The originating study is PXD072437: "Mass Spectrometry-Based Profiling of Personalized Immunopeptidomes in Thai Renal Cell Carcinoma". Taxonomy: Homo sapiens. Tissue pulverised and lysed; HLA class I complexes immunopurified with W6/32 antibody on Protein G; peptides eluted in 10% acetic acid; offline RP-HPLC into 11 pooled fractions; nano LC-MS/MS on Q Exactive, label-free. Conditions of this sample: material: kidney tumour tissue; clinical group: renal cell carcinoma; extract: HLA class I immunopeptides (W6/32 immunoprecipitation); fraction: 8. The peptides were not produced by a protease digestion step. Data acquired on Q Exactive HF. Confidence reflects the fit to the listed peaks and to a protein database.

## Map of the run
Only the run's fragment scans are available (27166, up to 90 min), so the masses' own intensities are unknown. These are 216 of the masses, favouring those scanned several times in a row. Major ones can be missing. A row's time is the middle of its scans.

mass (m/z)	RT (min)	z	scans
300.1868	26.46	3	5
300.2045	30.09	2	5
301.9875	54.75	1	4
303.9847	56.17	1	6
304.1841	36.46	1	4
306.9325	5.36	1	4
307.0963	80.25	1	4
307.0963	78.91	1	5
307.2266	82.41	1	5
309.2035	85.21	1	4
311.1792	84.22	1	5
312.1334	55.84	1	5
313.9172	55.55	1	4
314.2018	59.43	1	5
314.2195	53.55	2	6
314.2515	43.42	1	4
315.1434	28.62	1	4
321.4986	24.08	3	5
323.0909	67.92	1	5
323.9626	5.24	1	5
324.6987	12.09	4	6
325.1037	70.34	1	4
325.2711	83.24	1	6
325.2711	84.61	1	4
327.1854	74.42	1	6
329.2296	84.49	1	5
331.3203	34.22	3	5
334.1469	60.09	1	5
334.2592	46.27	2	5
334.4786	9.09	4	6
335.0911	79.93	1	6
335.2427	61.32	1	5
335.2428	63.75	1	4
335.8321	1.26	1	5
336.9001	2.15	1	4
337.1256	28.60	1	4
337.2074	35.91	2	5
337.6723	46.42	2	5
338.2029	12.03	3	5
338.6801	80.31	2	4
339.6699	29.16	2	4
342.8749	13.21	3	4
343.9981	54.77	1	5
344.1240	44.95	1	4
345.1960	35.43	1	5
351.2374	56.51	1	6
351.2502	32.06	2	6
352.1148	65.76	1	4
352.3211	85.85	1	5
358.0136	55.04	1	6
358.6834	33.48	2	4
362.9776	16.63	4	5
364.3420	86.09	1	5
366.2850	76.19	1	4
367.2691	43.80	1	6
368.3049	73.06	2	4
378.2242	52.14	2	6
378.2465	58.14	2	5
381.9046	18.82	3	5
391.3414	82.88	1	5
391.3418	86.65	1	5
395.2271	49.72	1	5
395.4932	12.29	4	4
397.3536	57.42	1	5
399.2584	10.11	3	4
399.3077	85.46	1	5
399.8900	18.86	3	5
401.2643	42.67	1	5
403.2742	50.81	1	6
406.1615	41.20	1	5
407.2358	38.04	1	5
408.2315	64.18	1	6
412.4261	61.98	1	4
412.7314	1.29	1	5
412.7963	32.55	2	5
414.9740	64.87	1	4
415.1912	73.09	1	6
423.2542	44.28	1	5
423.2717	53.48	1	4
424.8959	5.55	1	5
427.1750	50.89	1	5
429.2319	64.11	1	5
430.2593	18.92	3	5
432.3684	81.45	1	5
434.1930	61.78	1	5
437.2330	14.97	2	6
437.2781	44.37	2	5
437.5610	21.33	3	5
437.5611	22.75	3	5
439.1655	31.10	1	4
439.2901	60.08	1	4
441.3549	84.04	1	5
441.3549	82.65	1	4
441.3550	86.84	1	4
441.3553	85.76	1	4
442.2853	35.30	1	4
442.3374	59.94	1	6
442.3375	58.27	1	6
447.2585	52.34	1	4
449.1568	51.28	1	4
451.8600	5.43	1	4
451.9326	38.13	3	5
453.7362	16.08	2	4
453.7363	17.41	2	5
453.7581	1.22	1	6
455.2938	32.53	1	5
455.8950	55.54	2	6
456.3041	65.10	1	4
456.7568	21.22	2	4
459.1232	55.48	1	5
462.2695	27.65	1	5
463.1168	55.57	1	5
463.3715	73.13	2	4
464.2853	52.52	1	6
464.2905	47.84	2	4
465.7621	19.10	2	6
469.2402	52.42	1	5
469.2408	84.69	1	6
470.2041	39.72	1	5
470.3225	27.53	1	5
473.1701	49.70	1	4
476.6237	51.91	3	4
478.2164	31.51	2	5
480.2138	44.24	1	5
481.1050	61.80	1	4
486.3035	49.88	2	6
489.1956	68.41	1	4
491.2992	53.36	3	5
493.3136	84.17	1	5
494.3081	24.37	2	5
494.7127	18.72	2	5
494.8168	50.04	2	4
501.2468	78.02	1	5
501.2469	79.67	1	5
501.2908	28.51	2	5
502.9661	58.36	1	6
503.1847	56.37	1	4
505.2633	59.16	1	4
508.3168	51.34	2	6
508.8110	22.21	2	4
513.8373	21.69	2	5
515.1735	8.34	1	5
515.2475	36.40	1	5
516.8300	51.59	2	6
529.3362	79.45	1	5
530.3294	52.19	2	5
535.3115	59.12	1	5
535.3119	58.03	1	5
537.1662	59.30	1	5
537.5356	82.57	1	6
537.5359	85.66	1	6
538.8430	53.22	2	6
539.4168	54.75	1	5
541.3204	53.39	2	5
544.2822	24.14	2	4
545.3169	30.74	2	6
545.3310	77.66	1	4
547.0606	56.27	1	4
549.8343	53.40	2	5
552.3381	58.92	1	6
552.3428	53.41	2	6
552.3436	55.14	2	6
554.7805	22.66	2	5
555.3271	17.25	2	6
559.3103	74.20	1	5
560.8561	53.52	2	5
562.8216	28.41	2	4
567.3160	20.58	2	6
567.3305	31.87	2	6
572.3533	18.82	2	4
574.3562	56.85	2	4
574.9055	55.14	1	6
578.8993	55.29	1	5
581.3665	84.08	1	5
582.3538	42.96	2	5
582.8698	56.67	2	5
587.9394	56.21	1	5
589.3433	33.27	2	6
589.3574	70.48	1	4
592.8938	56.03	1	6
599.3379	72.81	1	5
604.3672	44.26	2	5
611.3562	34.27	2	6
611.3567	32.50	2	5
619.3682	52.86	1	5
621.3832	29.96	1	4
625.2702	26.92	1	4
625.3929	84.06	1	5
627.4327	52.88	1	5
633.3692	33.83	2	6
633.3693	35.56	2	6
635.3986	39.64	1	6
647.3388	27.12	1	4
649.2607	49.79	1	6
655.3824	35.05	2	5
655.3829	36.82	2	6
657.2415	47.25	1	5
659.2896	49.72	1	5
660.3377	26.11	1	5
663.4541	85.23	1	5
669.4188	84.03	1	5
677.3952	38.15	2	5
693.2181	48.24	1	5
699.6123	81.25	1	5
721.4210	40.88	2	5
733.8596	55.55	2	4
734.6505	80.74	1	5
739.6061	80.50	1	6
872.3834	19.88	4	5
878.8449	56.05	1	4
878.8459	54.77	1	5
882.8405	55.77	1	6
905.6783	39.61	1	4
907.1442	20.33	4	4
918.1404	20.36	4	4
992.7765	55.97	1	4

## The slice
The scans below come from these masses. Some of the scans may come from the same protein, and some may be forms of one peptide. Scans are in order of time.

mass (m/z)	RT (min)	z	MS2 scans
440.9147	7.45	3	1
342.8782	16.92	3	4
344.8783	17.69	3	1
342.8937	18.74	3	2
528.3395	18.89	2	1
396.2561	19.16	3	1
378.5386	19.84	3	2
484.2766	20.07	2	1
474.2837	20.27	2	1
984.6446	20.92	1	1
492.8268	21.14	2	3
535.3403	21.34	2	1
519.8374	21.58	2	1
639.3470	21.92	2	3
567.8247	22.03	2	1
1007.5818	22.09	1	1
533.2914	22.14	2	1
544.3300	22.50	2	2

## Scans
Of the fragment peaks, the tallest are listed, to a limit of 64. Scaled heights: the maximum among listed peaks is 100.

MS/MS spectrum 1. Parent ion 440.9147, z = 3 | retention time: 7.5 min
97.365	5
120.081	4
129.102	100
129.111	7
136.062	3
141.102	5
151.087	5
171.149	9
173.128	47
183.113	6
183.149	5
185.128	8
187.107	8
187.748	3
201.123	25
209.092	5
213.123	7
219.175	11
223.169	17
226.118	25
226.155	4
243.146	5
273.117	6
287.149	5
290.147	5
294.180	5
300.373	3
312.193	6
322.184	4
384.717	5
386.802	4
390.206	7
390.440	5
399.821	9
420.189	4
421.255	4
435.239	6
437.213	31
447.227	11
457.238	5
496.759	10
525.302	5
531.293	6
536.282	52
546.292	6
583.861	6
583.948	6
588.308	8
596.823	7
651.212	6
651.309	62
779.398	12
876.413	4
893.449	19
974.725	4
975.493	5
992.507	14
ID: KTVVNKDVFRD
Posterior probability: 0.99
Competing matches: nothing close
Fragment matches: 290.147 = y2 | 437.213 = y3 | 536.282 = y4 | 651.309 = y5 | 779.398 = y6 | 390.206 = y6^2 | 893.449 = y7 | 447.227 = y7^2 | 992.507 = y8 | 496.759 = y8^2 | 546.292 = y9^2 | 596.823 = y10^2 | 273.117 = y2-17 | 420.189 = y3-17 | 876.413 = y7-17 | 975.493 = y8-17 | 588.308 = y10-17^2 | 213.123 = b2-17 | 312.193 = b3-17 | 525.302 = b5-17 | 384.717 = b7-17^2 | 435.239 = precursor-17^3 | 173.128 = internal TV-28 | 183.113 = internal TV-18 | 201.123 = internal TV | 243.146 = internal NK | 457.238 = internal VNKD | 120.081 = imm F

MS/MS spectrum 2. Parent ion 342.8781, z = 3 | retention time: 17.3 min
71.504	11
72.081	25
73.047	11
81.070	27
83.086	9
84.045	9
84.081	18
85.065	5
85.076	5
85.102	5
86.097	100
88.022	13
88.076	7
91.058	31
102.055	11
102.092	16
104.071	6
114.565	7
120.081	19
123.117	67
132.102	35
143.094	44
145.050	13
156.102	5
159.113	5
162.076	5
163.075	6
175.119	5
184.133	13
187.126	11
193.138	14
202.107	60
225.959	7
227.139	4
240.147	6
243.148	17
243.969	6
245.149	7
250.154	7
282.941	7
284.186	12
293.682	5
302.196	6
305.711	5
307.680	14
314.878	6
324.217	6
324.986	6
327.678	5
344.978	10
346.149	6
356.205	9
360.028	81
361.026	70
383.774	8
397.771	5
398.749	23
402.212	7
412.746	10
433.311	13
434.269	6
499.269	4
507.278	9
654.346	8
ID: RRGPFPLAL
Posterior probability: 0.95
Competing matches: nothing close
Fragment matches: 132.102 = y1 | 307.680 = b5^2 | 356.205 = b6^2 | 412.746 = b7^2 | 86.097 = imm L/I | 120.081 = imm F

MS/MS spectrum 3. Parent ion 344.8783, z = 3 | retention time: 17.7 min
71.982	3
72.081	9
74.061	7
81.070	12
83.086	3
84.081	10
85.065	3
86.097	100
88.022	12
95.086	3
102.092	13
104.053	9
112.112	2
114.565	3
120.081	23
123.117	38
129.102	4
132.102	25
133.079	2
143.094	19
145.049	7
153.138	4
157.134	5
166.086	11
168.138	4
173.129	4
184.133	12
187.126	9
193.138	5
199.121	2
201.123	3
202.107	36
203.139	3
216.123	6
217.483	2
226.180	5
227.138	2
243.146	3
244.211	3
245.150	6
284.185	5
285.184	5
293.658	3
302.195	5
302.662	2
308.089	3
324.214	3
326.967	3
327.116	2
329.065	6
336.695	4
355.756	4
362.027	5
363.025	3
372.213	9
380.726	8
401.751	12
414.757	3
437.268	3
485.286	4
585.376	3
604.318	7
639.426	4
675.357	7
ID: GRFKDILAL
Posterior probability: 0.85
Competing matches: nothing close
Fragment matches: 132.102 = y1 | 203.139 = y2 | 245.150 = b4^2 | 604.318 = b5 | 302.662 = b5^2 | 293.658 = b5-18^2 | 84.081 = imm K-17 | 86.097 = imm L/I | 120.081 = imm F

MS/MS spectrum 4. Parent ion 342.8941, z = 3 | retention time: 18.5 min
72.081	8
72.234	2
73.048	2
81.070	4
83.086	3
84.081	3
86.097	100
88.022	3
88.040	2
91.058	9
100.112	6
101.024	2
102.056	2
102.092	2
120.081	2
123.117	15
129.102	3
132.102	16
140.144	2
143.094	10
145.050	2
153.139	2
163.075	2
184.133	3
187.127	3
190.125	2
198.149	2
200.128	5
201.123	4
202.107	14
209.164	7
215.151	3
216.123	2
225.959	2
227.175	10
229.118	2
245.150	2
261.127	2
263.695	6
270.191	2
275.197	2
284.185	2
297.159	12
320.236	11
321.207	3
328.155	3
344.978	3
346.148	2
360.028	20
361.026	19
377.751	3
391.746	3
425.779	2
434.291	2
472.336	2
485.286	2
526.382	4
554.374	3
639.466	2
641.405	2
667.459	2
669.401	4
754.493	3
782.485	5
ID: RLKGVIDLI
Posterior probability: 0.98
Competing matches: nothing close
Fragment matches: 132.102 = y1 | 270.191 = b2 | 554.374 = b5 | 667.459 = b6 | 782.485 = b7 | 391.746 = b7^2 | 227.175 = y2-18 | 526.382 = a5 | 639.466 = a6 | 754.493 = a7 | 72.081 = imm V | 84.081 = imm K-17 | 86.097 = imm L/I | 88.040 = imm D

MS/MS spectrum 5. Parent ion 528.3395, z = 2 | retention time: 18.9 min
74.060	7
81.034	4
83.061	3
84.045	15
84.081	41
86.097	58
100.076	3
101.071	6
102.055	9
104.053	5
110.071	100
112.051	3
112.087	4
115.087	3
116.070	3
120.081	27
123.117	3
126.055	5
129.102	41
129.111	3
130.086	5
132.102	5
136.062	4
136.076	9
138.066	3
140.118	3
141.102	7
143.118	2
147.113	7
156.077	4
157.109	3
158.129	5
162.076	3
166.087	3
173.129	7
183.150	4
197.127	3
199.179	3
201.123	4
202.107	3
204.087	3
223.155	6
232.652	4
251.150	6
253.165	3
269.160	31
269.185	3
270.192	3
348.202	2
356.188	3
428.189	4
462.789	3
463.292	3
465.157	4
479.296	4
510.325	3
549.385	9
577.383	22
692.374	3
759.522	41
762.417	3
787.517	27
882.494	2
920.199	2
ID: RLPPLPLHI
Posterior probability: 0.95
Competing matches: nothing close
Fragment matches: 132.102 = y1 | 269.160 = y2 | 479.296 = y4 | 270.192 = b2 | 232.652 = b4^2 | 577.383 = b5 | 787.517 = b7 | 462.789 = b8^2 | 251.150 = y2-18 | 253.165 = b2-17 | 129.111 = a1 | 549.385 = a5 | 759.522 = a7 | 348.202 = internal PLH | 86.097 = imm L/I | 110.071 = imm H | 112.087 = imm R-17 | 463.292 = b8^2 isotope

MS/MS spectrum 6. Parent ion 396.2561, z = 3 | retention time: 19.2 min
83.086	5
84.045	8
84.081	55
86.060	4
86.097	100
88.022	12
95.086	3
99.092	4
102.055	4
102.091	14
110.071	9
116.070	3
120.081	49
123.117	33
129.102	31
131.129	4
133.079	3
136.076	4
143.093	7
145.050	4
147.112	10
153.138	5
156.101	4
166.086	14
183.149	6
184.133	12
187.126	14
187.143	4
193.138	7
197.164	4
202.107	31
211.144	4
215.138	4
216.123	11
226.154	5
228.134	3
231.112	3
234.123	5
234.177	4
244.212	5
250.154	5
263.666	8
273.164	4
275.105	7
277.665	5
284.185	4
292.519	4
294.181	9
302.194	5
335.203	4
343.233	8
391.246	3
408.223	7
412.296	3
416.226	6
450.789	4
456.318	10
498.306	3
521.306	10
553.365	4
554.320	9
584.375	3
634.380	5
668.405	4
ID: KTILPLINFK
Posterior probability: 0.95
Competing matches: nothing close
Fragment matches: 147.112 = y1 | 294.181 = y2 | 408.223 = y3 | 521.306 = y4 | 343.233 = b3 | 456.318 = b4 | 553.365 = b5 | 129.102 = y1-18 | 84.081 = imm K-17 | 86.097 = imm L/I | 120.081 = imm F

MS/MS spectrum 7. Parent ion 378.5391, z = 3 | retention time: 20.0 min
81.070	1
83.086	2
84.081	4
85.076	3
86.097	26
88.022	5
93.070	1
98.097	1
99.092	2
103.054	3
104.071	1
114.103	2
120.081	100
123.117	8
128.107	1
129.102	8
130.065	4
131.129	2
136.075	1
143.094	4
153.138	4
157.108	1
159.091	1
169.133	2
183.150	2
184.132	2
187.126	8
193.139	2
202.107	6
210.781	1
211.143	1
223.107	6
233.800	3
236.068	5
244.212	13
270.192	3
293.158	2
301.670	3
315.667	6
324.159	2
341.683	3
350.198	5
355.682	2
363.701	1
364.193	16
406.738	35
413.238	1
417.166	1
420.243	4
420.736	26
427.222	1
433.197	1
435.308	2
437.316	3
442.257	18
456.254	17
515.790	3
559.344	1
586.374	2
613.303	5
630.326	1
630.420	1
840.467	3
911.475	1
ID: RRMWPLAFG
Posterior probability: 0.98
Competing matches: nothing close
Fragment matches: 223.107 = y2 | 157.108 = b2^2 | 630.326 = b4 | 315.667 = b4^2 | 364.193 = b5^2 | 840.467 = b6 | 420.736 = b6^2 | 456.254 = b7^2 | 427.222 = b3-17 | 613.303 = b4-17 | 355.682 = b5-17^2 | 183.150 = internal PL-28 | 211.143 = internal PL | 86.097 = imm L/I | 120.081 = imm F | 159.091 = imm W

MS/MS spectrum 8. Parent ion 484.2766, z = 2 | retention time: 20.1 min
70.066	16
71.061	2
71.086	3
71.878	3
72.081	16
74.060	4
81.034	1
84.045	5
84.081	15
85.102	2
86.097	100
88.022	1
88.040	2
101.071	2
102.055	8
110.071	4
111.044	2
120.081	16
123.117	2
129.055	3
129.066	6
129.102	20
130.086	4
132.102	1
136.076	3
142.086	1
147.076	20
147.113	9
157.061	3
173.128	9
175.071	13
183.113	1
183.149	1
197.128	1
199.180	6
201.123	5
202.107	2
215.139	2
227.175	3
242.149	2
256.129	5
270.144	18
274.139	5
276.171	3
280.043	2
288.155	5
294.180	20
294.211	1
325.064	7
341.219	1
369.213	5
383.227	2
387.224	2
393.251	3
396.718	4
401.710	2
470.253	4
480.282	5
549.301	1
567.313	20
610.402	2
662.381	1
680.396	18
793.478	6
ID: SSLLSSVFK
Posterior probability: 0.99
Competing matches: nothing close
Fragment matches: 147.113 = y1 | 294.180 = y2 | 393.251 = y3 | 480.282 = y4 | 567.313 = y5 | 680.396 = y6 | 793.478 = y7 | 175.071 = b2 | 288.155 = b3 | 129.102 = y1-18 | 130.086 = y1-17 | 276.171 = y2-18 | 549.301 = y5-18 | 662.381 = y6-18 | 157.061 = b2-18 | 270.144 = b3-18 | 383.227 = b4-18 | 147.076 = a2 | 173.128 = internal SL-28 | 183.113 = internal SL-18 | 199.180 = internal LL-28 | 201.123 = internal SL | 227.175 = internal LL | 256.129 = internal SSV-18 | 274.139 = internal SSV | 387.224 = internal LSSV | 72.081 = imm V | 84.081 = imm K-17 | 86.097 = imm L/I | 120.081 = imm F

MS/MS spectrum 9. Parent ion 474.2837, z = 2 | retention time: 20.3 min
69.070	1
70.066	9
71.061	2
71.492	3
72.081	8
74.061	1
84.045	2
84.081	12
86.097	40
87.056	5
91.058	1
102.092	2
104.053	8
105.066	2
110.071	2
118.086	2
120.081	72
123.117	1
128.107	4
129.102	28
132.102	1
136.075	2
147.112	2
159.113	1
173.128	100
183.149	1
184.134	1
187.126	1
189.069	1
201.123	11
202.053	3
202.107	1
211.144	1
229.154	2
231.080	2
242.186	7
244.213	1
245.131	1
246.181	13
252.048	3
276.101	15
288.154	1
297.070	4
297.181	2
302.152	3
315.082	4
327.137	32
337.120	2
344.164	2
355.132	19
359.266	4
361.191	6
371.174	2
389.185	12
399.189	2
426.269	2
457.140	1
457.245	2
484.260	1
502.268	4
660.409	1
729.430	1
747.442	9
ID: SISGMLLKV
Posterior probability: 0.95
Competing matches: nothing close
Fragment matches: 118.086 = y1 | 246.181 = y2 | 359.266 = y3 | 660.409 = y6 | 747.442 = y7 | 201.123 = b2 | 288.154 = b3 | 229.154 = y2-17 | 729.430 = y7-18 | 173.128 = a2 | 189.069 = internal GM | 242.186 = internal LK | 245.131 = internal ML | 276.101 = internal SGM | 302.152 = internal GML | 389.185 = internal ISGM | 72.081 = imm V | 84.081 = imm K-17 | 86.097 = imm L/I | 104.053 = imm M

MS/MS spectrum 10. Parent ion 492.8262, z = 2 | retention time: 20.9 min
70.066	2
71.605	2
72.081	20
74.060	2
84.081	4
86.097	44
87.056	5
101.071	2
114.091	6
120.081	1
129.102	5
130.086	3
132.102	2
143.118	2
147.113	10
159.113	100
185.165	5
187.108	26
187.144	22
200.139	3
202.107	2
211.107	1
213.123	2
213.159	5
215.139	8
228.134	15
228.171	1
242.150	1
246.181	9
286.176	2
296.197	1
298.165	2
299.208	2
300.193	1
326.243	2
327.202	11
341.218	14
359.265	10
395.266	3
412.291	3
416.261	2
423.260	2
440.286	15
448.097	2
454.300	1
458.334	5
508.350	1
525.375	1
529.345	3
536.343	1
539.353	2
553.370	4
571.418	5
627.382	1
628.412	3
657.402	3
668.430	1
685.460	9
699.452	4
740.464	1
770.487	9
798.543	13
ID: SVLNLVIVK
Posterior probability: 0.99
Competing matches: nothing close
Fragment matches: 147.113 = y1 | 246.181 = y2 | 359.265 = y3 | 458.334 = y4 | 571.418 = y5 | 685.460 = y6 | 798.543 = y7 | 187.108 = b2 | 300.193 = b3 | 129.102 = y1-18 | 130.086 = y1-17 | 228.171 = y2-18 | 668.430 = y6-17 | 159.113 = a2 | 185.165 = internal VL-28 | 200.139 = internal LN-28 | 213.159 = internal VL | 228.134 = internal LN | 326.243 = internal LVI | 327.202 = internal VLN | 341.218 = internal LNL | 440.286 = internal VLNL | 72.081 = imm V | 84.081 = imm K-17 | 86.097 = imm L/I | 87.056 = imm N

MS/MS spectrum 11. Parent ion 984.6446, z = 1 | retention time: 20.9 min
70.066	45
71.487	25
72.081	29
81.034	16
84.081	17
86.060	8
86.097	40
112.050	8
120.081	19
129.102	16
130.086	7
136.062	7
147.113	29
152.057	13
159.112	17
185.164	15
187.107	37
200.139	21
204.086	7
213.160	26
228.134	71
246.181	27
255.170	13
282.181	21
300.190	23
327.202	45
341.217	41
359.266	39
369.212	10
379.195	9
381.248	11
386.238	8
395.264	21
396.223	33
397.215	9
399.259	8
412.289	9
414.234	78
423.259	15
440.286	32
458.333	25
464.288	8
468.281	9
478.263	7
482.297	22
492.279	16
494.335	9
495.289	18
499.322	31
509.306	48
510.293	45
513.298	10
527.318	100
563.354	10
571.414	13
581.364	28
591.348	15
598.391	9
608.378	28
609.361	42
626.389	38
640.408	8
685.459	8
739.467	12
The same neutral mass as scan 10, in a different charge state and at about the same time. The peaks in common include that scan's b2, b3, y1, y2, y3, y4, y5 and y6.
ID: SVLNLVIVK
Posterior probability: 0.99
Competing matches: nothing close
Fragment matches: 147.113 = y1 | 246.181 = y2 | 359.266 = y3 | 458.333 = y4 | 571.414 = y5 | 685.459 = y6 | 187.107 = b2 | 300.190 = b3 | 414.234 = b4 | 527.318 = b5 | 626.389 = b6 | 739.467 = b7 | 129.102 = y1-18 | 396.223 = b4-18 | 509.306 = b5-18 | 510.293 = b5-17 | 608.378 = b6-18 | 609.361 = b6-17 | 159.112 = a2 | 386.238 = a4 | 499.322 = a5 | 598.391 = a6 | 185.164 = internal VL-28 | 200.139 = internal LN-28 | 213.160 = internal VL | 228.134 = internal LN | 327.202 = internal VLN | 341.217 = internal LNL | 440.286 = internal VLNL | 72.081 = imm V | 84.081 = imm K-17 | 86.097 = imm L/I

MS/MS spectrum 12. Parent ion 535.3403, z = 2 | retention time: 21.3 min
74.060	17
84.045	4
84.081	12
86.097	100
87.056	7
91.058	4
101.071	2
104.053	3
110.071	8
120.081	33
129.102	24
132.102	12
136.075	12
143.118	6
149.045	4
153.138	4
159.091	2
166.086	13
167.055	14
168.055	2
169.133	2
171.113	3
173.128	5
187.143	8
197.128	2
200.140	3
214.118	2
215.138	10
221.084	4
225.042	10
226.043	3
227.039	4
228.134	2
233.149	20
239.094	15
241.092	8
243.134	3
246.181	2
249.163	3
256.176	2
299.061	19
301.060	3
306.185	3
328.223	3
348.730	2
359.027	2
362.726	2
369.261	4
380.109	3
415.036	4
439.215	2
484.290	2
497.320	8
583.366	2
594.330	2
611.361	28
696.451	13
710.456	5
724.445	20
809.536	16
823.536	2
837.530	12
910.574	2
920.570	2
ID: RVLQNLLTI
Posterior probability: 0.99
Competing matches: nothing close
Fragment matches: 132.102 = y1 | 233.149 = y2 | 256.176 = b2 | 369.261 = b3 | 497.320 = b4 | 249.163 = b4^2 | 611.361 = b5 | 306.185 = b5^2 | 724.445 = b6 | 362.726 = b6^2 | 837.530 = b7 | 215.138 = y2-18 | 328.223 = y3-18 | 594.330 = b5-17 | 920.570 = b8-18 | 583.366 = a5 | 696.451 = a6 | 809.536 = a7 | 200.140 = internal NL-28 | 228.134 = internal NL | 74.060 = imm T | 84.045 = imm Q-17 | 86.097 = imm L/I | 87.056 = imm N | 101.071 = imm Q

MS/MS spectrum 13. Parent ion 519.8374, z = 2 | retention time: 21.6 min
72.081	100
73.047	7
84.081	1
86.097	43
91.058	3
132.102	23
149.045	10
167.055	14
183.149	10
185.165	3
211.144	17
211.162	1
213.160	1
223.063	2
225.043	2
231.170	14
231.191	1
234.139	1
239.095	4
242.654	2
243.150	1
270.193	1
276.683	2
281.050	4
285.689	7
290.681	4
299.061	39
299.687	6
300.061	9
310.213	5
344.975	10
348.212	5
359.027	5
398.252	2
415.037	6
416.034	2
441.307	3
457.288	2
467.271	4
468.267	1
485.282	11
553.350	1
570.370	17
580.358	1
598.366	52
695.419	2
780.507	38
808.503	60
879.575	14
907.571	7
ID: RIQSIPLVI
Posterior probability: 0.99
Competing matches: nothing close
Fragment matches: 132.102 = y1 | 231.170 = y2 | 441.307 = y4 | 270.193 = b2 | 398.252 = b3 | 485.282 = b4 | 598.366 = b5 | 299.687 = b5^2 | 695.419 = b6 | 348.212 = b6^2 | 808.503 = b7 | 907.571 = b8 | 213.160 = y2-18 | 467.271 = b4-18 | 234.139 = b4-18^2 | 580.358 = b5-18 | 290.681 = b5-18^2 | 457.288 = a4 | 570.370 = a5 | 780.507 = a7 | 879.575 = a8 | 183.149 = internal IP-28 | 211.144 = internal IP | 310.213 = internal PLV | 72.081 = imm V | 86.097 = imm L/I

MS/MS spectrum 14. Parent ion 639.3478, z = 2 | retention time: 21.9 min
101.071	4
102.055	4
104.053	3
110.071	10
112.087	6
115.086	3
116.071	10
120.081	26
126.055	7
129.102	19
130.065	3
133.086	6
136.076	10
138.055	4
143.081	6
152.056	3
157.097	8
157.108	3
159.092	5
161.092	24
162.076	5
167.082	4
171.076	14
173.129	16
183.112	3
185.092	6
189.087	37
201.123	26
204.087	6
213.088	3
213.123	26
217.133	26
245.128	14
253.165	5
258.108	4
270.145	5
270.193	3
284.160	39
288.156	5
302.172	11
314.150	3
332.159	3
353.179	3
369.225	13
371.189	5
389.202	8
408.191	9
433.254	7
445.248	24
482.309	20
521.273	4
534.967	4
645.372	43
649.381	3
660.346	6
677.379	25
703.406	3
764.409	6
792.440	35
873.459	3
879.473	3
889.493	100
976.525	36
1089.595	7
ID: TSLSPFYLRPP
Posterior probability: 0.99
Competing matches: nothing close
Fragment matches: 116.071 = y1 | 213.123 = y2 | 369.225 = y3 | 482.309 = y4 | 645.372 = y5 | 792.440 = y6 | 889.493 = y7 | 445.248 = y7^2 | 976.525 = y8 | 189.087 = b2 | 302.172 = b3 | 389.202 = b4 | 171.076 = b2-18 | 284.160 = b3-18 | 371.189 = b4-18 | 161.092 = a2 | 157.097 = internal SP-28 | 167.082 = internal SP-18 | 173.129 = internal SL-28 | 183.112 = internal SL-18 | 185.092 = internal SP | 201.123 = internal SL | 217.133 = internal PF-28 | 245.128 = internal PF | 270.145 = internal SLS-18 | 270.193 = internal LR | 288.156 = internal SLS | 314.150 = internal SPF-18 | 332.159 = internal SPF | 408.191 = internal PFY | 433.254 = internal YLR | 521.273 = internal PFYL | 677.379 = internal PFYLR | 112.087 = imm R-17 | 120.081 = imm F | 136.076 = imm Y

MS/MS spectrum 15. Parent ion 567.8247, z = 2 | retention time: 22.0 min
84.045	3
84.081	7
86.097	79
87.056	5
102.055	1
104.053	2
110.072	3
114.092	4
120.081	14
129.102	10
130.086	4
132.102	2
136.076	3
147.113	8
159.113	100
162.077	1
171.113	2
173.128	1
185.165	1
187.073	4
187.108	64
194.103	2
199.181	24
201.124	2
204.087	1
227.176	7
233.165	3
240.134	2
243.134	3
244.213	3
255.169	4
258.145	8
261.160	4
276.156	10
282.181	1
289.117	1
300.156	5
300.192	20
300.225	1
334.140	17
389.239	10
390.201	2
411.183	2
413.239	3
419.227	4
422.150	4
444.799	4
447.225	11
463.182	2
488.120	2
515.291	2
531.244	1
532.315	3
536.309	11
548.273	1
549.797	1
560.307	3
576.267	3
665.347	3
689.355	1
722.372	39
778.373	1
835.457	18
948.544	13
ID: SVLIGEFLEK
Posterior probability: 0.99
Competing matches: nothing close
Fragment matches: 147.113 = y1 | 276.156 = y2 | 389.239 = y3 | 536.309 = y4 | 665.347 = y5 | 722.372 = y6 | 835.457 = y7 | 948.544 = y8 | 187.108 = b2 | 300.192 = b3 | 129.102 = y1-18 | 130.086 = y1-17 | 258.145 = y2-18 | 282.181 = b3-18 | 159.113 = a2 | 171.113 = internal IG | 187.073 = internal GE | 199.181 = internal LI-28 | 227.176 = internal LI | 233.165 = internal FL-28 | 243.134 = internal LE | 261.160 = internal FL | 300.156 = internal IGE | 334.140 = internal GEF | 390.201 = internal EFL | 413.239 = internal LIGE | 447.225 = internal IGEF | 84.045 = imm E-18 | 84.081 = imm K-17 | 86.097 = imm L/I | 102.055 = imm E | 120.081 = imm F

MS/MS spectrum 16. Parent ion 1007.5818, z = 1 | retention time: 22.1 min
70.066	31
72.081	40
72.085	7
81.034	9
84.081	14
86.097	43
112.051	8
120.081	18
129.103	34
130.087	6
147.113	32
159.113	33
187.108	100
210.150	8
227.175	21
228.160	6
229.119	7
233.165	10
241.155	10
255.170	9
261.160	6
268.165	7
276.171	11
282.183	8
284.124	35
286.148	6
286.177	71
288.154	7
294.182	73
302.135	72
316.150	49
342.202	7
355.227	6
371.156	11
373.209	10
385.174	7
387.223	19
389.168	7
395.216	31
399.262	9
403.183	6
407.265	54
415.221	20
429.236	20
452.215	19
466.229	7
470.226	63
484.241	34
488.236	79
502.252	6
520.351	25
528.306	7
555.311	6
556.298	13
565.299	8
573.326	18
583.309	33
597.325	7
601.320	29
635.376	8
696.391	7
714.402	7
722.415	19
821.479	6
ID: SVVSDILFK
Posterior probability: 0.99
Competing matches: nothing close
Fragment matches: 147.113 = y1 | 294.182 = y2 | 407.265 = y3 | 520.351 = y4 | 635.376 = y5 | 722.415 = y6 | 821.479 = y7 | 187.108 = b2 | 286.177 = b3 | 373.209 = b4 | 488.236 = b5 | 601.320 = b6 | 714.402 = b7 | 129.103 = y1-18 | 276.171 = y2-18 | 470.226 = b5-18 | 583.309 = b6-18 | 696.391 = b7-18 | 159.113 = a2 | 573.326 = a6 | 227.175 = internal IL | 229.119 = internal DI | 233.165 = internal LF-28 | 261.160 = internal LF | 284.124 = internal VSD-18 | 302.135 = internal VSD | 316.150 = internal SDI | 342.202 = internal DIL | 415.221 = internal VSDI | 429.236 = internal SDIL | 72.081 = imm V | 84.081 = imm K-17 | 86.097 = imm L/I | 120.081 = imm F

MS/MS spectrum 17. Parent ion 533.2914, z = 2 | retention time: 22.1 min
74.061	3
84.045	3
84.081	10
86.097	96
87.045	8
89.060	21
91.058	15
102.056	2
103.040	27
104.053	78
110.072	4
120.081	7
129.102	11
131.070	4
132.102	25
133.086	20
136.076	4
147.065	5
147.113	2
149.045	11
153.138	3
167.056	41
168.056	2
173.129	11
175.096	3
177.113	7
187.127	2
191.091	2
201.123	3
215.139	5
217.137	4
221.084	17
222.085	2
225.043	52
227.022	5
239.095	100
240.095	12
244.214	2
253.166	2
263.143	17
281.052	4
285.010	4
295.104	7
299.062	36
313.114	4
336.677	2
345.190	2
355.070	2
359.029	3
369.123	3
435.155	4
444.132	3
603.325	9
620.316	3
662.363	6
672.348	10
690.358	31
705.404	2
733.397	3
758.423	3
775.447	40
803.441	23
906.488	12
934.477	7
ID: RIFGESIMI
Posterior probability: 0.95
Competing matches: nothing close
Fragment matches: 132.102 = y1 | 263.143 = y2 | 603.325 = b5 | 690.358 = b6 | 803.441 = b7 | 934.477 = b8 | 253.166 = b2-17 | 672.348 = b6-18 | 336.677 = b6-18^2 | 662.363 = a6 | 775.447 = a7 | 906.488 = a8 | 84.045 = imm E-18 | 86.097 = imm L/I | 102.056 = imm E | 104.053 = imm M | 120.081 = imm F

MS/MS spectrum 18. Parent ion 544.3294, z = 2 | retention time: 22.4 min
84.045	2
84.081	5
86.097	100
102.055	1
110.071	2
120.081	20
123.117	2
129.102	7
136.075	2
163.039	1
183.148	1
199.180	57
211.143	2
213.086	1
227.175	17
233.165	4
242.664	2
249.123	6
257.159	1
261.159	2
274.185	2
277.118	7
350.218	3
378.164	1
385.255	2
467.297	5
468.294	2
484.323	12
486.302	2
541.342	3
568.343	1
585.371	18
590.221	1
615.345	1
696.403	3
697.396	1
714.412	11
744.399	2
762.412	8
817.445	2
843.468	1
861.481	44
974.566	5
ID: IIFETPLRV
Posterior probability: 0.99
Competing matches: nothing close
Fragment matches: 274.185 = y2 | 484.323 = y4 | 242.664 = y4^2 | 585.371 = y5 | 714.412 = y6 | 861.481 = y7 | 974.566 = y8 | 227.175 = b2 | 257.159 = y2-17 | 467.297 = y4-17 | 568.343 = y5-17 | 696.403 = y6-18 | 843.468 = y7-18 | 199.180 = a2 | 183.148 = internal PL-28 | 211.143 = internal PL | 233.165 = internal IF-28 | 249.123 = internal FE-28 | 261.159 = internal IF | 277.118 = internal FE | 378.164 = internal FET | 468.294 = internal TPLR | 84.045 = imm E-18 | 86.097 = imm L/I | 102.055 = imm E | 120.081 = imm F

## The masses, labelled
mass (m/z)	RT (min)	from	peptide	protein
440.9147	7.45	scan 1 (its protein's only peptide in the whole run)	KTVVNKDVFRD	RPL27 (rests on one peptide)
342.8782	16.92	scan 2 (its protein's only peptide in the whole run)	RRGPFPLAL	TMED10 (rests on one peptide)
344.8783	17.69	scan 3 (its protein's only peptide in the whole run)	GRFKDILAL	ARHGEF28 (rests on one peptide)
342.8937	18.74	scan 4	RLKGVIDLI	EIF4G1
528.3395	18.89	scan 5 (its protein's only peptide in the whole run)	RLPPLPLHI	PHACTR4 (rests on one peptide)
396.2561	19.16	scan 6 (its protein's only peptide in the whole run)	KTILPLINFK	PLCG2 (rests on one peptide)
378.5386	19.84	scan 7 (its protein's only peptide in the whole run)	RRMWPLAFG	MICOS10 (rests on one peptide)
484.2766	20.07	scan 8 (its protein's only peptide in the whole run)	SSLLSSVFK	ADCK2 (rests on one peptide)
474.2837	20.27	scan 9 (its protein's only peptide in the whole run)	SISGMLLKV	TAP1 (rests on one peptide)
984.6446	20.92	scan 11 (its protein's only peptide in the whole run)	SVLNLVIVK	RPS6 (rests on one peptide)
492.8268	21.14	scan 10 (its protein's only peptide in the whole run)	SVLNLVIVK	RPS6 (rests on one peptide)
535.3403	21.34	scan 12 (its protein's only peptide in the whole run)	RVLQNLLTI	CCND2 (rests on one peptide)
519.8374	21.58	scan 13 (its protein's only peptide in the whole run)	RIQSIPLVI	PSMC4 (rests on one peptide)
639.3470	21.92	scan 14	TSLSPFYLRPP	CRYAB
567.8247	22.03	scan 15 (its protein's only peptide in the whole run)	SVLIGEFLEK	RNMT (rests on one peptide)
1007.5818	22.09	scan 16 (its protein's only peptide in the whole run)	SVVSDILFK	TBC1D2B (rests on one peptide)
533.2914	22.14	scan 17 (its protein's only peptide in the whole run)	RIFGESIMI	NUP35 (rests on one peptide)
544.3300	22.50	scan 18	IIFETPLRV	EIF4G1

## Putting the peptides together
- Scans 4 and 18: 2 peptides of Eukaryotic translation initiation factor 4 gamma 1 (EIF4G1, Q04637). These scans cover residues 793-801 and 1491-1499 of its 1599 residues.